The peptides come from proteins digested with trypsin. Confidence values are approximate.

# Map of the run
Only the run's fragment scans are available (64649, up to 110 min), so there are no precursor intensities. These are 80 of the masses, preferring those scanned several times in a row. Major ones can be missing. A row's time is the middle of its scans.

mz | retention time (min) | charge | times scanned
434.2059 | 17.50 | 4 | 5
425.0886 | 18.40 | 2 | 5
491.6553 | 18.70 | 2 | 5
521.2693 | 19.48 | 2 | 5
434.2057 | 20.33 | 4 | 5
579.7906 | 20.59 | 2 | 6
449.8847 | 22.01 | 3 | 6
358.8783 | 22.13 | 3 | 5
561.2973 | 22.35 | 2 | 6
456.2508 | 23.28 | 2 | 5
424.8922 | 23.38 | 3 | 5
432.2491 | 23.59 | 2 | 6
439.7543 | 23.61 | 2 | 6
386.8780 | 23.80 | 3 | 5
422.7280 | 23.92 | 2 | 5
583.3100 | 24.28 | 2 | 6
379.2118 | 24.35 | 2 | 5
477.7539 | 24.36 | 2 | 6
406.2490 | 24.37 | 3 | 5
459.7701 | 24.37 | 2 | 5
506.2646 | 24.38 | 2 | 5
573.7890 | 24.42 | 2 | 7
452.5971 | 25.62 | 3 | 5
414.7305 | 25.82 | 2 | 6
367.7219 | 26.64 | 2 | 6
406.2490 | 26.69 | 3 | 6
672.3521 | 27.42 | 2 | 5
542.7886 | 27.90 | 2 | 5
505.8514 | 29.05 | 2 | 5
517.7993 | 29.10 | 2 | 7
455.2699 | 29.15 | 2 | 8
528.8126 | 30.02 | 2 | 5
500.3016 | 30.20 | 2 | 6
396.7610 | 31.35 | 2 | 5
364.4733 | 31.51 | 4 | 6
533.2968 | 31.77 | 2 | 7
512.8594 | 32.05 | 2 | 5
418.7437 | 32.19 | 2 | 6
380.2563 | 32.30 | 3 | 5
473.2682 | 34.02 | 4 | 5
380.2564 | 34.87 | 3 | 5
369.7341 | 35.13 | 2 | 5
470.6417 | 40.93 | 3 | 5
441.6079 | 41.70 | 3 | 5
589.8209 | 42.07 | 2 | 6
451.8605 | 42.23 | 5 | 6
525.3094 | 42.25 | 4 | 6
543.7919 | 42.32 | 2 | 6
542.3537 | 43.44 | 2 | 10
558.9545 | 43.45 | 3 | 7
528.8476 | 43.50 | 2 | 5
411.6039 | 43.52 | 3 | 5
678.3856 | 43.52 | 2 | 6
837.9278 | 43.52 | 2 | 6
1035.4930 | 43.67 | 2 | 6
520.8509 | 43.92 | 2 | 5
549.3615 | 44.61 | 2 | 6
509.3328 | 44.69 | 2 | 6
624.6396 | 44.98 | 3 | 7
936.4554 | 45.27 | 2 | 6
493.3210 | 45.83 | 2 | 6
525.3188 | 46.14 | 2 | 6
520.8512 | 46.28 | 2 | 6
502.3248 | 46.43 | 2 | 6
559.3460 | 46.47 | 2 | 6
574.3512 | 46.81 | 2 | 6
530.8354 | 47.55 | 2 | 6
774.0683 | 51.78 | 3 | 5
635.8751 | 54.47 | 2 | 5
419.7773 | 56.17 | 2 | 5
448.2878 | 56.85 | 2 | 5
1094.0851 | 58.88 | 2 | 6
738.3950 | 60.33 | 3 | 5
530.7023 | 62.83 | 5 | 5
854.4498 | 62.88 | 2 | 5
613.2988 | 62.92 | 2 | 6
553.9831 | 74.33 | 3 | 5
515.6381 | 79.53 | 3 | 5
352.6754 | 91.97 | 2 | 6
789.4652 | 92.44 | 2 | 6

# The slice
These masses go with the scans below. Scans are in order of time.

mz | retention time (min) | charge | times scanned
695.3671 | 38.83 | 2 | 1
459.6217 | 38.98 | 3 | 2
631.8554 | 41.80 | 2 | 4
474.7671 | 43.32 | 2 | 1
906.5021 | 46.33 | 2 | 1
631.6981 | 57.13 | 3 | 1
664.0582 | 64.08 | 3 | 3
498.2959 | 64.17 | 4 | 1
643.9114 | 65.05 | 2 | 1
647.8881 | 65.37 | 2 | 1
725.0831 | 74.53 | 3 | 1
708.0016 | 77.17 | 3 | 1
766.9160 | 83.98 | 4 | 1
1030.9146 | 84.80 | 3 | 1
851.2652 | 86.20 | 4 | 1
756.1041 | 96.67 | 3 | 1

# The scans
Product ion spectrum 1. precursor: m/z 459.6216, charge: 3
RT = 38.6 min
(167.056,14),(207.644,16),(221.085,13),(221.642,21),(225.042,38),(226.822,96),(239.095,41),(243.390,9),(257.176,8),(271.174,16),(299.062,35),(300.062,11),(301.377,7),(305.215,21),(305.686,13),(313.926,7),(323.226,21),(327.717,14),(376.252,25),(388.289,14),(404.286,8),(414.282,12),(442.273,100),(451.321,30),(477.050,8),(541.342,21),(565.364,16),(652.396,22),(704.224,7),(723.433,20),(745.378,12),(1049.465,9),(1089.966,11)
Fragment ions: 221.64 (b1^2+), 271.17 (b2^2+), 305.22 (whole tag), 327.72 (b3^2+), 414.28 (a1), 442.27 (b1), 451.32 (y1), 541.34 (b2), 565.36 (y2), 652.40 (y3), 723.43 (y4)
Assignment: [+304.2071]-HVLASNK[+304.2071]
Posterior probability: 99%

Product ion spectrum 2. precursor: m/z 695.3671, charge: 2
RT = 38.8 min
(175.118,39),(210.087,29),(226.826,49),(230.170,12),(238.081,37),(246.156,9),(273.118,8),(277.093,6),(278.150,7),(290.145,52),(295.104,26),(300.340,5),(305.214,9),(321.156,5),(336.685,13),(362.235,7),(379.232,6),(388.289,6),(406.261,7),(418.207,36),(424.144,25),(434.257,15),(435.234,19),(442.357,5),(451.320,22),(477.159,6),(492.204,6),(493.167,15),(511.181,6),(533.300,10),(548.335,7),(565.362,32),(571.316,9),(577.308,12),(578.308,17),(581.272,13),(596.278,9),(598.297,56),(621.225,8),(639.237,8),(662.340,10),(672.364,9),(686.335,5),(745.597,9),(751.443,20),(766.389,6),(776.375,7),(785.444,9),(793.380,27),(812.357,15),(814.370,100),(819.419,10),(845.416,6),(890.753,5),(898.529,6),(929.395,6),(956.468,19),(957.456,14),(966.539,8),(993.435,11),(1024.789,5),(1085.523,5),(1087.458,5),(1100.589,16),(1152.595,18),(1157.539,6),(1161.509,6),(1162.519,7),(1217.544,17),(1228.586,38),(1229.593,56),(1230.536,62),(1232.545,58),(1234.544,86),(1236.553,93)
Fragment ions: 175.12 (y1), 273.12 (y2-NH3), 290.15 (y2), 305.21 (whole tag), 406.26 (a1), 434.26 (b1), 492.20 (y4), 571.32 (b2), 672.36 (b3), 785.44 (b4), 819.42 (y7), 898.53 (b5), 1100.59 (b7)
Assignment: [+304.2071]-EHTILSDDR
Posterior probability: 90%
Probable second peptide in the scan: [+304.2071]-SADSEYPYR [z=2] - 435.23 (y3), 578.31 (b3), 598.30 (y4), 814.37 (y6), 929.40 (y7)

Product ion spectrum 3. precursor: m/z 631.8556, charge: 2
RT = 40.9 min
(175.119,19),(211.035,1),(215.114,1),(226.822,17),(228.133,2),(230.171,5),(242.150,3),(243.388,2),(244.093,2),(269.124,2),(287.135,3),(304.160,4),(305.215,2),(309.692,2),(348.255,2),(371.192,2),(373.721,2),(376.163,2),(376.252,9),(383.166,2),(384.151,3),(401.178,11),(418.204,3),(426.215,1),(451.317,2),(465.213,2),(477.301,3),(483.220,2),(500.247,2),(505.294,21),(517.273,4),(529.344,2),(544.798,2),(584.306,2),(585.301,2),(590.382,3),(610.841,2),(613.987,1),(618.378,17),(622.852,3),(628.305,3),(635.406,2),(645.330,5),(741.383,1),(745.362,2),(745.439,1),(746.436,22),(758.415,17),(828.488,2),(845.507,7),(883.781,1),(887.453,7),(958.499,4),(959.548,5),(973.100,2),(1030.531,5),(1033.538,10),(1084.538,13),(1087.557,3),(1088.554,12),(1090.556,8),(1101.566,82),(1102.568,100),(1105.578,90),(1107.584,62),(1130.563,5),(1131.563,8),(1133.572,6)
Fragment ions: 175.12 (y1), 287.14 (y2-NH3), 304.16 (y2), 305.22 (whole tag), 348.26 (a1), 371.19 (internal EIQ), 376.25 (b1), 401.18 (y3-NH3), 418.20 (y3), 477.30 (a2), 500.25 (y4-NH3), 505.29 (b2), 517.27 (y4), 590.38 (a3), 618.38 (b3), 622.85 (p-H2O^2+), 628.31 (y5-NH3), 645.33 (y5), 741.38 (y6-NH3), 746.44 (b4), 758.42 (y6), 845.51 (b5), 887.45 (y7), 959.55 (b6)
Assignment: [+304.2071]-AEIQVNER
Posterior probability: 99%

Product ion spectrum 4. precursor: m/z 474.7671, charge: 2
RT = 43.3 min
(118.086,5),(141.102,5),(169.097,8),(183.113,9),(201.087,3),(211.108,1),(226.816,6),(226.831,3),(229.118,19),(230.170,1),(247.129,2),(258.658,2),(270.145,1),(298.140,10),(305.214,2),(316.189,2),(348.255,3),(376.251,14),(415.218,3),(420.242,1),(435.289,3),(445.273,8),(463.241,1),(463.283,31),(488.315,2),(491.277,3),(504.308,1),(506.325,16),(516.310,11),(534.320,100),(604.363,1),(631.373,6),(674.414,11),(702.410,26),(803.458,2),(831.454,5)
Fragment ions: 118.09 (y1), 141.10 (internal AP-CO), 169.10 (internal AP), 201.09 (internal AE), 229.12 (y2-H2O), 247.13 (y2), 298.14 (internal PAE), 305.21 (whole tag), 348.26 (a1), 376.25 (b1), 415.22 (y4), 435.29 (a2), 445.27 (b2-H2O), 463.28 (b2), 506.33 (a3), 516.31 (b3-H2O), 534.32 (b3), 631.37 (b4), 674.41 (a5), 702.41 (b5), 803.46 (a6), 831.45 (b6)
Assignment: [+304.2071]-ASAPAEV
Posterior probability: 98%

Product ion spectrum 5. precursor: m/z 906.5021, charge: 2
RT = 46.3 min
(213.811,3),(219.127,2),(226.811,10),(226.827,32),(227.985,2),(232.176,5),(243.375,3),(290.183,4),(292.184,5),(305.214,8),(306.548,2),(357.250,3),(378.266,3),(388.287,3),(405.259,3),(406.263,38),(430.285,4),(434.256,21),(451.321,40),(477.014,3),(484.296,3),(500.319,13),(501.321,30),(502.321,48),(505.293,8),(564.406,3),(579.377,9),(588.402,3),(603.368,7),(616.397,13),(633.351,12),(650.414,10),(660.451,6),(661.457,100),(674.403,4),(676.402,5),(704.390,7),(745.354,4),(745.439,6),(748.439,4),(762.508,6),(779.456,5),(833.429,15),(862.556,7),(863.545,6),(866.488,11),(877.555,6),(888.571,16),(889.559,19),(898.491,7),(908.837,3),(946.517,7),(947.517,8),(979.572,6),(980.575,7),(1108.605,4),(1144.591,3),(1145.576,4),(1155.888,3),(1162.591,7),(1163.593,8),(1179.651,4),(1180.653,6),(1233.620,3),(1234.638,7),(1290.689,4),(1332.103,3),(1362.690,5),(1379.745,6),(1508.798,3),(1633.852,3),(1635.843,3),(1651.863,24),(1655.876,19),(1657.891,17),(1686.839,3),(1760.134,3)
Fragment ions: 305.21 (whole tag), 406.26 (a1), 434.26 (b1), 451.32 (y1), 505.29 (b2), 579.38 (y2), 633.35 (b3), 650.41 (y3), 704.39 (b4), 779.46 (y4), 833.43 (b5), 866.49 (y5), 946.52 (b6), 947.52 (b6 isotope), 979.57 (y6), 980.58 (y6 isotope), 1108.61 (y7), 1162.59 (b8), 1163.59 (b8 isotope), 1179.65 (y8), 1180.65 (y8 isotope), 1233.62 (b9), 1290.69 (y9-NH3)
Assignment: [+304.2071]-EAQAEISEAQK[+304.2071]
Posterior probability: 99%

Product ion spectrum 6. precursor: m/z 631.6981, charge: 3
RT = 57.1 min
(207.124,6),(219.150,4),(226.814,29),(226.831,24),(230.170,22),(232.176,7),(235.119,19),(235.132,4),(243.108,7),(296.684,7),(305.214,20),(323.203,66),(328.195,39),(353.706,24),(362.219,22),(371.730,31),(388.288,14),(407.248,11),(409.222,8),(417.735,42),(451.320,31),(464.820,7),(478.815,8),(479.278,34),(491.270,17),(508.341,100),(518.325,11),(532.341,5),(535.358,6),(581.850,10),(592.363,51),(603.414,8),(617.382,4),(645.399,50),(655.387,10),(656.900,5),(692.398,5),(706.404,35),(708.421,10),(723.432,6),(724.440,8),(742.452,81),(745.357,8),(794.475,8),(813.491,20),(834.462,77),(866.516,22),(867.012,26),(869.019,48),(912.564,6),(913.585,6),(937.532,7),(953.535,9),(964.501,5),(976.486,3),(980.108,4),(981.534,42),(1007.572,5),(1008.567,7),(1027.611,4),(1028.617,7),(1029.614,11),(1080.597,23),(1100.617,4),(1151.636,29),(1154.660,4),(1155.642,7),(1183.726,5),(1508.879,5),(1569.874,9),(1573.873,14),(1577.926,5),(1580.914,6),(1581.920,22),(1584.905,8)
Fragment ions: 207.12 (internal PH-CO), 235.12 (internal PH), 243.11 (internal NQ), 305.21 (whole tag), 323.20 (y3^2+), 371.73 (y4^2+), 407.25 (y5^2+), 451.32 (y1), 479.28 (b2), 508.34 (y2), 592.36 (b3), 645.40 (y3), 706.40 (b4), 724.44 (y4-H2O), 742.45 (y4), 813.49 (y5), 834.46 (b5), 912.56 (y6), 953.54 (a6), 964.50 (b6-NH3), 981.53 (b6), 1080.60 (b7), 1151.64 (b8)
Assignment: [+304.2071]-SSLNQFVAPHGK[+304.2071]
Posterior probability: 99%

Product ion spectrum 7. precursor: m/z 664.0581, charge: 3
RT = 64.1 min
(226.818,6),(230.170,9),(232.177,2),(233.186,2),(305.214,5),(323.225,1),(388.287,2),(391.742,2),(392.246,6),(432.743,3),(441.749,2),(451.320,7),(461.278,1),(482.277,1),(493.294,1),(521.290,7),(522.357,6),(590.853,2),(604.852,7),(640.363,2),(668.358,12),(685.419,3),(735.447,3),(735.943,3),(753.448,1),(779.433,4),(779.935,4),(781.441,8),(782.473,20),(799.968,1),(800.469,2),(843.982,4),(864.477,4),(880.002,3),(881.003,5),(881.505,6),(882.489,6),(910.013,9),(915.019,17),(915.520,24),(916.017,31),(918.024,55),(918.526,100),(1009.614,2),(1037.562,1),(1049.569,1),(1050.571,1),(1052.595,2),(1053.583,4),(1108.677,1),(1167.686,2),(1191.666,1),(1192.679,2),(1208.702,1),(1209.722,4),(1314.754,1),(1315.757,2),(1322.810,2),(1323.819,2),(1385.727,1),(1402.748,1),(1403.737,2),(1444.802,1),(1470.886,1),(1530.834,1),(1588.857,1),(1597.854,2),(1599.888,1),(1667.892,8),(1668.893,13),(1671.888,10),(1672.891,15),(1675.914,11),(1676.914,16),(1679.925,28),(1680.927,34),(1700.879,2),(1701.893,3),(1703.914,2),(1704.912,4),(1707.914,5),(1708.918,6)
Fragment ions: 305.21 (whole tag), 391.74 (y4^2+), 392.25 (b1), 451.32 (y1), 461.28 (y5-NH3^2+), 493.29 (a2), 521.29 (b2), 522.36 (y2), 604.85 (b8^2+), 640.36 (a3), 668.36 (b3), 685.42 (y3), 735.45 (y10^2+), 735.94 (y10^2+ isotope), 753.45 (a4), 781.44 (b4), 782.47 (y4), 799.97 (y11^2+), 800.47 (y11^2+ isotope), 864.48 (b5-H2O), 882.49 (b5), 1009.61 (y6), 1052.60 (b7), 1108.68 (y7), 1191.67 (b8-NH3), 1208.70 (b8), 1209.72 (y8), 1322.81 (y9), 1323.82 (y9 isotope)
Assignment: [+304.2071]-SEFITVARPYAK[+304.2071]
Posterior probability: 99%

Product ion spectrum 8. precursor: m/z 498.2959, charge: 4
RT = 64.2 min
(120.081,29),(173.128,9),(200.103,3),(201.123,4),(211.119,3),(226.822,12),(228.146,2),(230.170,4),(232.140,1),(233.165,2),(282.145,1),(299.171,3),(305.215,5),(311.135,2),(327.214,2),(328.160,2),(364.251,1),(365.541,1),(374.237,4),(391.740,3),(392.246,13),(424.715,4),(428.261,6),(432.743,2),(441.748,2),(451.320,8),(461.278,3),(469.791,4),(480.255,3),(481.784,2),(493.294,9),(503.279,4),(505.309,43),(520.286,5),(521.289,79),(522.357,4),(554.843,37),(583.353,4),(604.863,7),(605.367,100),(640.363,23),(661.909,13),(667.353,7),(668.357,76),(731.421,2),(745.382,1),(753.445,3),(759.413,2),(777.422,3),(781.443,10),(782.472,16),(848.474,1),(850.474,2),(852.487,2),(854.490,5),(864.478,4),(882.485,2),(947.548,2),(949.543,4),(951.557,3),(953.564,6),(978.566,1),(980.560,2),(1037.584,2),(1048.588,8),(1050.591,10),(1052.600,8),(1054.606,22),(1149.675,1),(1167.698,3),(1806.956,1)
The same neutral mass as scan 7, at another charge and at about the same time. Recurring here: that scan's b3, b4, b5, b7, y1, y2, y4 and y4^2+.
Fragment ions: 120.08 (immonium F), 173.13 (internal TV-CO), 201.12 (internal TV), 228.15 (internal AR), 305.22 (whole tag), 327.21 (internal VAR), 364.25 (a1), 391.74 (y4^2+), 392.25 (b1), 428.26 (internal TVAR), 451.32 (y1), 461.28 (y5-NH3^2+), 469.79 (y5^2+), 493.29 (a2), 503.28 (b2-H2O), 505.31 (y6^2+), 521.29 (b2), 522.36 (y2), 554.84 (y7^2+), 605.37 (y8^2+), 640.36 (a3), 661.91 (y9^2+), 668.36 (b3), 753.45 (a4), 781.44 (b4), 782.47 (y4), 854.49 (a5), 864.48 (b5-H2O), 882.49 (b5), 1052.60 (b7)
Assignment: [+304.2071]-SEFITVARPYAK[+304.2071]
Posterior probability: 99%

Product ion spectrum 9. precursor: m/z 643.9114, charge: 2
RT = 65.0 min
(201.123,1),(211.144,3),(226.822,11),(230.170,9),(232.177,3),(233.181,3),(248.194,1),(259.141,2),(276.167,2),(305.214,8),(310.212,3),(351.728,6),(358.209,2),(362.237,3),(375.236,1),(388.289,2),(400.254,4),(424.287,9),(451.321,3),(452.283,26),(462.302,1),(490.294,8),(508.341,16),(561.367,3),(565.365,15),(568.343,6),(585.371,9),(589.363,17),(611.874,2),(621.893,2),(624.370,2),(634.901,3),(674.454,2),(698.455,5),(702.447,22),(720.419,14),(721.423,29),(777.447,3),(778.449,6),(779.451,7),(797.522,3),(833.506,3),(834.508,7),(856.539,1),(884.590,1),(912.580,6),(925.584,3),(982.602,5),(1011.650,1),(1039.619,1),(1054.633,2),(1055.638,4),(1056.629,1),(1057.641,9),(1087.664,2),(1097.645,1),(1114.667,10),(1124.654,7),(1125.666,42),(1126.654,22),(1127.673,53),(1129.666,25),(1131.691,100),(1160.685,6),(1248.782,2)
Fragment ions: 259.14 (y2-NH3), 276.17 (y2), 305.21 (whole tag), 358.21 (y3-NH3), 362.24 (b1), 375.24 (y3), 462.30 (a2), 490.29 (b2), 561.37 (a3), 568.34 (y5-NH3), 585.37 (y5), 589.36 (b3), 634.90 (p-H2O^2+), 674.45 (a4), 698.46 (y6), 702.45 (b4), 797.52 (y7), 884.59 (a6), 912.58 (b6), 925.58 (y8), 1011.65 (b7)
Assignment: [+304.2071]-GQVLPLVTR
Posterior probability: 99%

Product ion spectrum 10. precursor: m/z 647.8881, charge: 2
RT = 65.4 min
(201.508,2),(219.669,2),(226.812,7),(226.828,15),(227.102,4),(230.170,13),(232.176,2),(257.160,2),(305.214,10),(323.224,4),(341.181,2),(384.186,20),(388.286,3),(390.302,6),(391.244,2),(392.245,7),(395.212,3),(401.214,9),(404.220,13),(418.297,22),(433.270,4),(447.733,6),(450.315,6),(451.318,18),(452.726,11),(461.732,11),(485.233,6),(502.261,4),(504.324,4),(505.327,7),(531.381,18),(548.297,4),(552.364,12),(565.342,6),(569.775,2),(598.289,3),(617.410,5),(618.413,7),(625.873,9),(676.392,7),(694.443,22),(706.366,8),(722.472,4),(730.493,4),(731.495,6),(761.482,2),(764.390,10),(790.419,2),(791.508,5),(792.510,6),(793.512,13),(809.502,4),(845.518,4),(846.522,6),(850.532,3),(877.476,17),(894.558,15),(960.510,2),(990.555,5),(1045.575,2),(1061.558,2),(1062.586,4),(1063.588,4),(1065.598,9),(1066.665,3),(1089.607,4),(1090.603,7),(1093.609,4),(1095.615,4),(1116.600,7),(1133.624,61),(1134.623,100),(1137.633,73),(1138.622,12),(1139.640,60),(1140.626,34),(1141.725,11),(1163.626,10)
Fragment ions: 305.21 (whole tag), 384.19 (y3-NH3), 390.30 (a1), 401.21 (y3), 418.30 (b1), 485.23 (y4-NH3), 502.26 (y4), 531.38 (b2), 694.44 (b3), 764.39 (y6), 793.51 (b4), 877.48 (y7), 894.56 (b5)
Assignment: [+304.2071]-LIYVTPER
Posterior probability: 75%
Competing matches: [+304.2071]-LLYVTPER [20%]
The sequence fits with Ile and with Leu.

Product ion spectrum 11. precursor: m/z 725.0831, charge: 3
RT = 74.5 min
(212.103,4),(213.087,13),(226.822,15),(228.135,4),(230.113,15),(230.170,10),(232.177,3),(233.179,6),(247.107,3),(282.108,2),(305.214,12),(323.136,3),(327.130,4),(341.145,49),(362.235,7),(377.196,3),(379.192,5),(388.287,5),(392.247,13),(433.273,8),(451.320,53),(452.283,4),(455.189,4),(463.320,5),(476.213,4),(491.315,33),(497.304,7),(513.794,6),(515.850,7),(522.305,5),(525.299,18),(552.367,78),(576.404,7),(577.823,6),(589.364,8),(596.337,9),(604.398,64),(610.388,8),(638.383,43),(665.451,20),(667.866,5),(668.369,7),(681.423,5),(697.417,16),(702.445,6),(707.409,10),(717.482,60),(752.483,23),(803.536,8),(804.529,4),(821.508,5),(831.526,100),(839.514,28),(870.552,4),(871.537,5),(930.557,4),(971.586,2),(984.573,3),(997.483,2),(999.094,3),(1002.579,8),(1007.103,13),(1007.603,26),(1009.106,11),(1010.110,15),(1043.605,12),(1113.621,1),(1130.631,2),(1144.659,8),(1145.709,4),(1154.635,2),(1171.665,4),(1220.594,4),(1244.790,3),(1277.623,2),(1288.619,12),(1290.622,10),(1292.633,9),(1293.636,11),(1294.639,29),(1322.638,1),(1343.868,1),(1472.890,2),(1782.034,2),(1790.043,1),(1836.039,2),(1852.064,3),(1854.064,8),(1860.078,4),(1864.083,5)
Fragment ions: 212.10 (internal NP), 213.09 (internal PD), 228.14 (internal LN), 305.21 (whole tag), 327.13 (internal NPD), 341.15 (internal PDQ), 392.25 (b1), 451.32 (y1), 455.19 (internal NPDQ), 463.32 (a2), 491.32 (b2), 552.37 (y2), 576.40 (a3), 604.40 (b3), 665.45 (y3), 717.48 (b4), 752.48 (y4), 803.54 (a5), 821.51 (y5-H2O), 831.53 (b5), 839.51 (y5), 984.57 (y6-H2O), 1002.58 (y6), 1043.61 (b7), 1130.63 (y7), 1154.64 (b8-NH3), 1171.67 (b8)
Assignment: [+304.2071]-SVILNPDQYSSLTK[+304.2071]
Posterior probability: 99%
Probable second peptide in the scan: [+304.2071]-QGVIEVVDFK[+304.2071]K[+304.2071] [z=3] - 589.36 (b3), 702.45 (b4), 930.56 (b6), 1144.66 (b8), 1145.71 (y4), 1244.79 (y5), 1472.89 (y7)

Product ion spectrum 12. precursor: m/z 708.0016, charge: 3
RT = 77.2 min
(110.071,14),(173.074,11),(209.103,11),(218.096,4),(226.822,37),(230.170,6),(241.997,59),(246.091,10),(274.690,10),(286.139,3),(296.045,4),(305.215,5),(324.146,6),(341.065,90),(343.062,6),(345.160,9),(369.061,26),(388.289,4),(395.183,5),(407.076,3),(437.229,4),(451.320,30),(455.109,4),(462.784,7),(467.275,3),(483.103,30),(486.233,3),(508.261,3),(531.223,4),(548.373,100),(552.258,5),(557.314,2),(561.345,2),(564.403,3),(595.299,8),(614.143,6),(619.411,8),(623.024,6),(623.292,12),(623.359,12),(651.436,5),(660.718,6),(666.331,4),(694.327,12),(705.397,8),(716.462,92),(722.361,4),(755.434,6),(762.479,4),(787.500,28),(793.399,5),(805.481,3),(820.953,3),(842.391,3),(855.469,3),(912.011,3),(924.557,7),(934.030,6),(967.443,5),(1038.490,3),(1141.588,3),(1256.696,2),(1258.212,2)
Fragment ions: no ion series assigned
Assignment: not identified

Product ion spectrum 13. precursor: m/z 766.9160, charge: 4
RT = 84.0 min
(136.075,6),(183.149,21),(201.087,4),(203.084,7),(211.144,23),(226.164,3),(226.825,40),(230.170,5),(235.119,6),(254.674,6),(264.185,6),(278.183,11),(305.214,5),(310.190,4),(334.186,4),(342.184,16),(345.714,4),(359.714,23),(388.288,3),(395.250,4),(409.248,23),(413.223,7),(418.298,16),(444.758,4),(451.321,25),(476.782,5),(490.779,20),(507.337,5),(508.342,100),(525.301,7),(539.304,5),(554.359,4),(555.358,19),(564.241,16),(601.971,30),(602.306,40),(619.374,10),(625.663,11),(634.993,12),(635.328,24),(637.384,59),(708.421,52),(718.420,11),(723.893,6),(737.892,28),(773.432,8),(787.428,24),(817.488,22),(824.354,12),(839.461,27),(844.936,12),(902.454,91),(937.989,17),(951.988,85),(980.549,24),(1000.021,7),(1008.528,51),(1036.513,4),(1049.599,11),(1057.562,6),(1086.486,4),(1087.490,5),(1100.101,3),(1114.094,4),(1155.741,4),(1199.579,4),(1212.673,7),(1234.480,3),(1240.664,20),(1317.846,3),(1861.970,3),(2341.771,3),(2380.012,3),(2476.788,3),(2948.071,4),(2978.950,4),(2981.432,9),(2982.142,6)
Fragment ions: 136.08 (immonium Y), 183.15 (internal IP-CO), 201.09 (internal AE), 203.08 (internal MA), 211.14 (internal IP), 226.16 (y1^2+), 235.12 (internal PH), 254.67 (y2^2+), 278.18 (b2^2+), 305.21 (whole tag), 310.19 (y3-H2O^2+), 334.19 (internal PHV), 342.18 (internal PLM), 359.71 (b3^2+), 409.25 (b4^2+), 413.22 (internal PLMA), 418.30 (b1), 451.32 (y1), 490.78 (b5^2+), 508.34 (y2), 525.30 (y7^2+), 539.30 (b6^2+), 555.36 (b2), 564.24 (internal PHVDD), 601.97 (b12^3+), 602.31 (b12^3+ isotope), 619.37 (y3-H2O), 634.99 (b13^3+), 635.33 (b13^3+ isotope), 637.38 (y3), 708.42 (y4), 718.42 (b3), 737.89 (b9^2+), 787.43 (b10^2+), 817.49 (b4), 839.46 (y5), 844.94 (b11^2+), 902.45 (b12^2+), 951.99 (b13^2+), 980.55 (b5), 1008.53 (b14^2+), 1049.60 (y7), 1212.67 (a7), 1240.66 (b7)
Assignment: [+304.2071]-LHYVYPYPHVDDVIPLMAEGK[+304.2071]
Posterior probability: 99%

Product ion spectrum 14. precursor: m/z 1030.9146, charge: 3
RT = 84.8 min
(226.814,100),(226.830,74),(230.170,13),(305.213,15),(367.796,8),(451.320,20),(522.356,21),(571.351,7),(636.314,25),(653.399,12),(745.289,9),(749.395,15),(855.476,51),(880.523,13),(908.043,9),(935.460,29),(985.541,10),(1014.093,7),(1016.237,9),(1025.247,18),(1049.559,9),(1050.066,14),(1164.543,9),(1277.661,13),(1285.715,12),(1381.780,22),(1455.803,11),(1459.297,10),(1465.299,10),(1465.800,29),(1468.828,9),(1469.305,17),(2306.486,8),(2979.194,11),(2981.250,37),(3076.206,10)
Fragment ions: 305.21 (whole tag), 451.32 (y1), 522.36 (y2), 636.31 (b3), 653.40 (y3), 749.40 (b4), 855.48 (b11^2+), 880.52 (y5), 935.46 (b6), 985.54 (b13^2+), 1025.25 (p-NH3^3+), 1049.56 (b14^2+), 1050.07 (b14^2+ isotope), 1277.66 (b10), 1285.72 (y18^2+), 1381.78 (y9)
Assignment: [+304.2071]-SEDIADATGIK[+304.2071]PYQLLNMAK[+304.2071]
Posterior probability: 99%

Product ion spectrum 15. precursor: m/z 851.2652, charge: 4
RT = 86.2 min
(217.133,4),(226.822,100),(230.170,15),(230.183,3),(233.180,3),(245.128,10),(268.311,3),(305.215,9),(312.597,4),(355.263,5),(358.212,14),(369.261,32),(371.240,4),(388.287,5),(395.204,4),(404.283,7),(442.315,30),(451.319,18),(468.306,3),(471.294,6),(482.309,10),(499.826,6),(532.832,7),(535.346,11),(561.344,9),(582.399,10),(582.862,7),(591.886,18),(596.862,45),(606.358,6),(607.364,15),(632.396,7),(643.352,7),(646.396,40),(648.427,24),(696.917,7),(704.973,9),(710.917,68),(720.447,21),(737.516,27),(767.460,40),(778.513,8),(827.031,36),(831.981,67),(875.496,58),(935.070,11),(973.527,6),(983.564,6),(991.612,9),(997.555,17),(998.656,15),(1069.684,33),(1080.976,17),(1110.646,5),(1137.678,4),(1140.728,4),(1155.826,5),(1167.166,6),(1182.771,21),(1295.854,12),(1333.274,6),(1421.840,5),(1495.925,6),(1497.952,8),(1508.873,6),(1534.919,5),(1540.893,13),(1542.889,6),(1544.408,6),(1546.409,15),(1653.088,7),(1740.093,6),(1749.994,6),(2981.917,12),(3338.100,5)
Fragment ions: 217.13 (internal PF-CO), 245.13 (internal PF), 305.22 (whole tag), 358.21 (internal PFI), 369.26 (b1^2+), 442.32 (y2^2+), 451.32 (y1), 471.29 (internal PFIL), 482.31 (b3^2+), 499.83 (y3^2+), 532.83 (b4^2+), 535.35 (y4^2+), 561.34 (b5^2+), 591.89 (y5^2+), 596.86 (b6^2+), 646.40 (b7^2+), 648.43 (y6^2+), 704.97 (y7^2+), 710.92 (b8^2+), 737.52 (b1), 767.46 (b9^2+), 778.51 (y8^2+), 827.03 (y9^2+), 831.98 (b10^2+), 875.50 (b11^2+), 935.07 (y11^2+), 991.61 (y12^2+), 997.56 (b13^2+), 998.66 (y3), 1069.68 (y4), 1110.65 (b15^2+), 1182.77 (y5), 1295.85 (y6), 1333.27 (y19^2+), 1740.09 (y10), 1749.99 (b11)
Assignment: [+304.2071]-K[+304.2071]PETGAVELESPFILLADK[+304.2071]K[+304.2071]
Posterior probability: 99%

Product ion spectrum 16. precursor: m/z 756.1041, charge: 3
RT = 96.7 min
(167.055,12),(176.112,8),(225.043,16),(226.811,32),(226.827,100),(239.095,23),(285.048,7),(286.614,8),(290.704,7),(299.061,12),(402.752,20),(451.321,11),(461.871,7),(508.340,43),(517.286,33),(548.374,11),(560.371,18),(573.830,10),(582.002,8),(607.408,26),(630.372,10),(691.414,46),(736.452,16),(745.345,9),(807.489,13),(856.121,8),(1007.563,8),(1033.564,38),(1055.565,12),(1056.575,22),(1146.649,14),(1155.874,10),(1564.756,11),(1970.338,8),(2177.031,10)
Fragment ions: 451.32 (y1), 508.34 (y2), 560.37 (b3), 607.41 (y3), 691.41 (b4), 736.45 (y4), 807.49 (y5), 1007.56 (y7), 1033.56 (b7), 1146.65 (b8)
Assignment: [+304.2071]-AIAMINDIIAEAEVGK[+304.2071]
Posterior probability: 99%

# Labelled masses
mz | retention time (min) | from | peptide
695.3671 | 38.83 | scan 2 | [+304.2071]-EHTILSDDR
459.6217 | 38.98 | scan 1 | [+304.2071]-HVLASNK[+304.2071]
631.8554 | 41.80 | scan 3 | [+304.2071]-AEIQVNER
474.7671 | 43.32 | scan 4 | [+304.2071]-ASAPAEV
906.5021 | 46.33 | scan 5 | [+304.2071]-EAQAEISEAQK[+304.2071]
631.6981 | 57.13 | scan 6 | [+304.2071]-SSLNQFVAPHGK[+304.2071]
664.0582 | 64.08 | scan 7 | [+304.2071]-SEFITVARPYAK[+304.2071]
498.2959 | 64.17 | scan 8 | [+304.2071]-SEFITVARPYAK[+304.2071]
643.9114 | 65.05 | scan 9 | [+304.2071]-GQVLPLVTR
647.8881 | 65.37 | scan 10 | [+304.2071]-LIYVTPER (I or L uncertain)
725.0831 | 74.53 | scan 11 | [+304.2071]-SVILNPDQYSSLTK[+304.2071]
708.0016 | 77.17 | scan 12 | not assigned
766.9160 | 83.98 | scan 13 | [+304.2071]-LHYVYPYPHVDDVIPLMAEGK[+304.2071]
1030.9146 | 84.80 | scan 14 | [+304.2071]-SEDIADATGIK[+304.2071]PYQLLNMAK[+304.2071]
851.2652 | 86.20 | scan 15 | [+304.2071]-K[+304.2071]PETGAVELESPFILLADK[+304.2071]K[+304.2071]
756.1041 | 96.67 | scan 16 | [+304.2071]-AIAMINDIIAEAEVGK[+304.2071]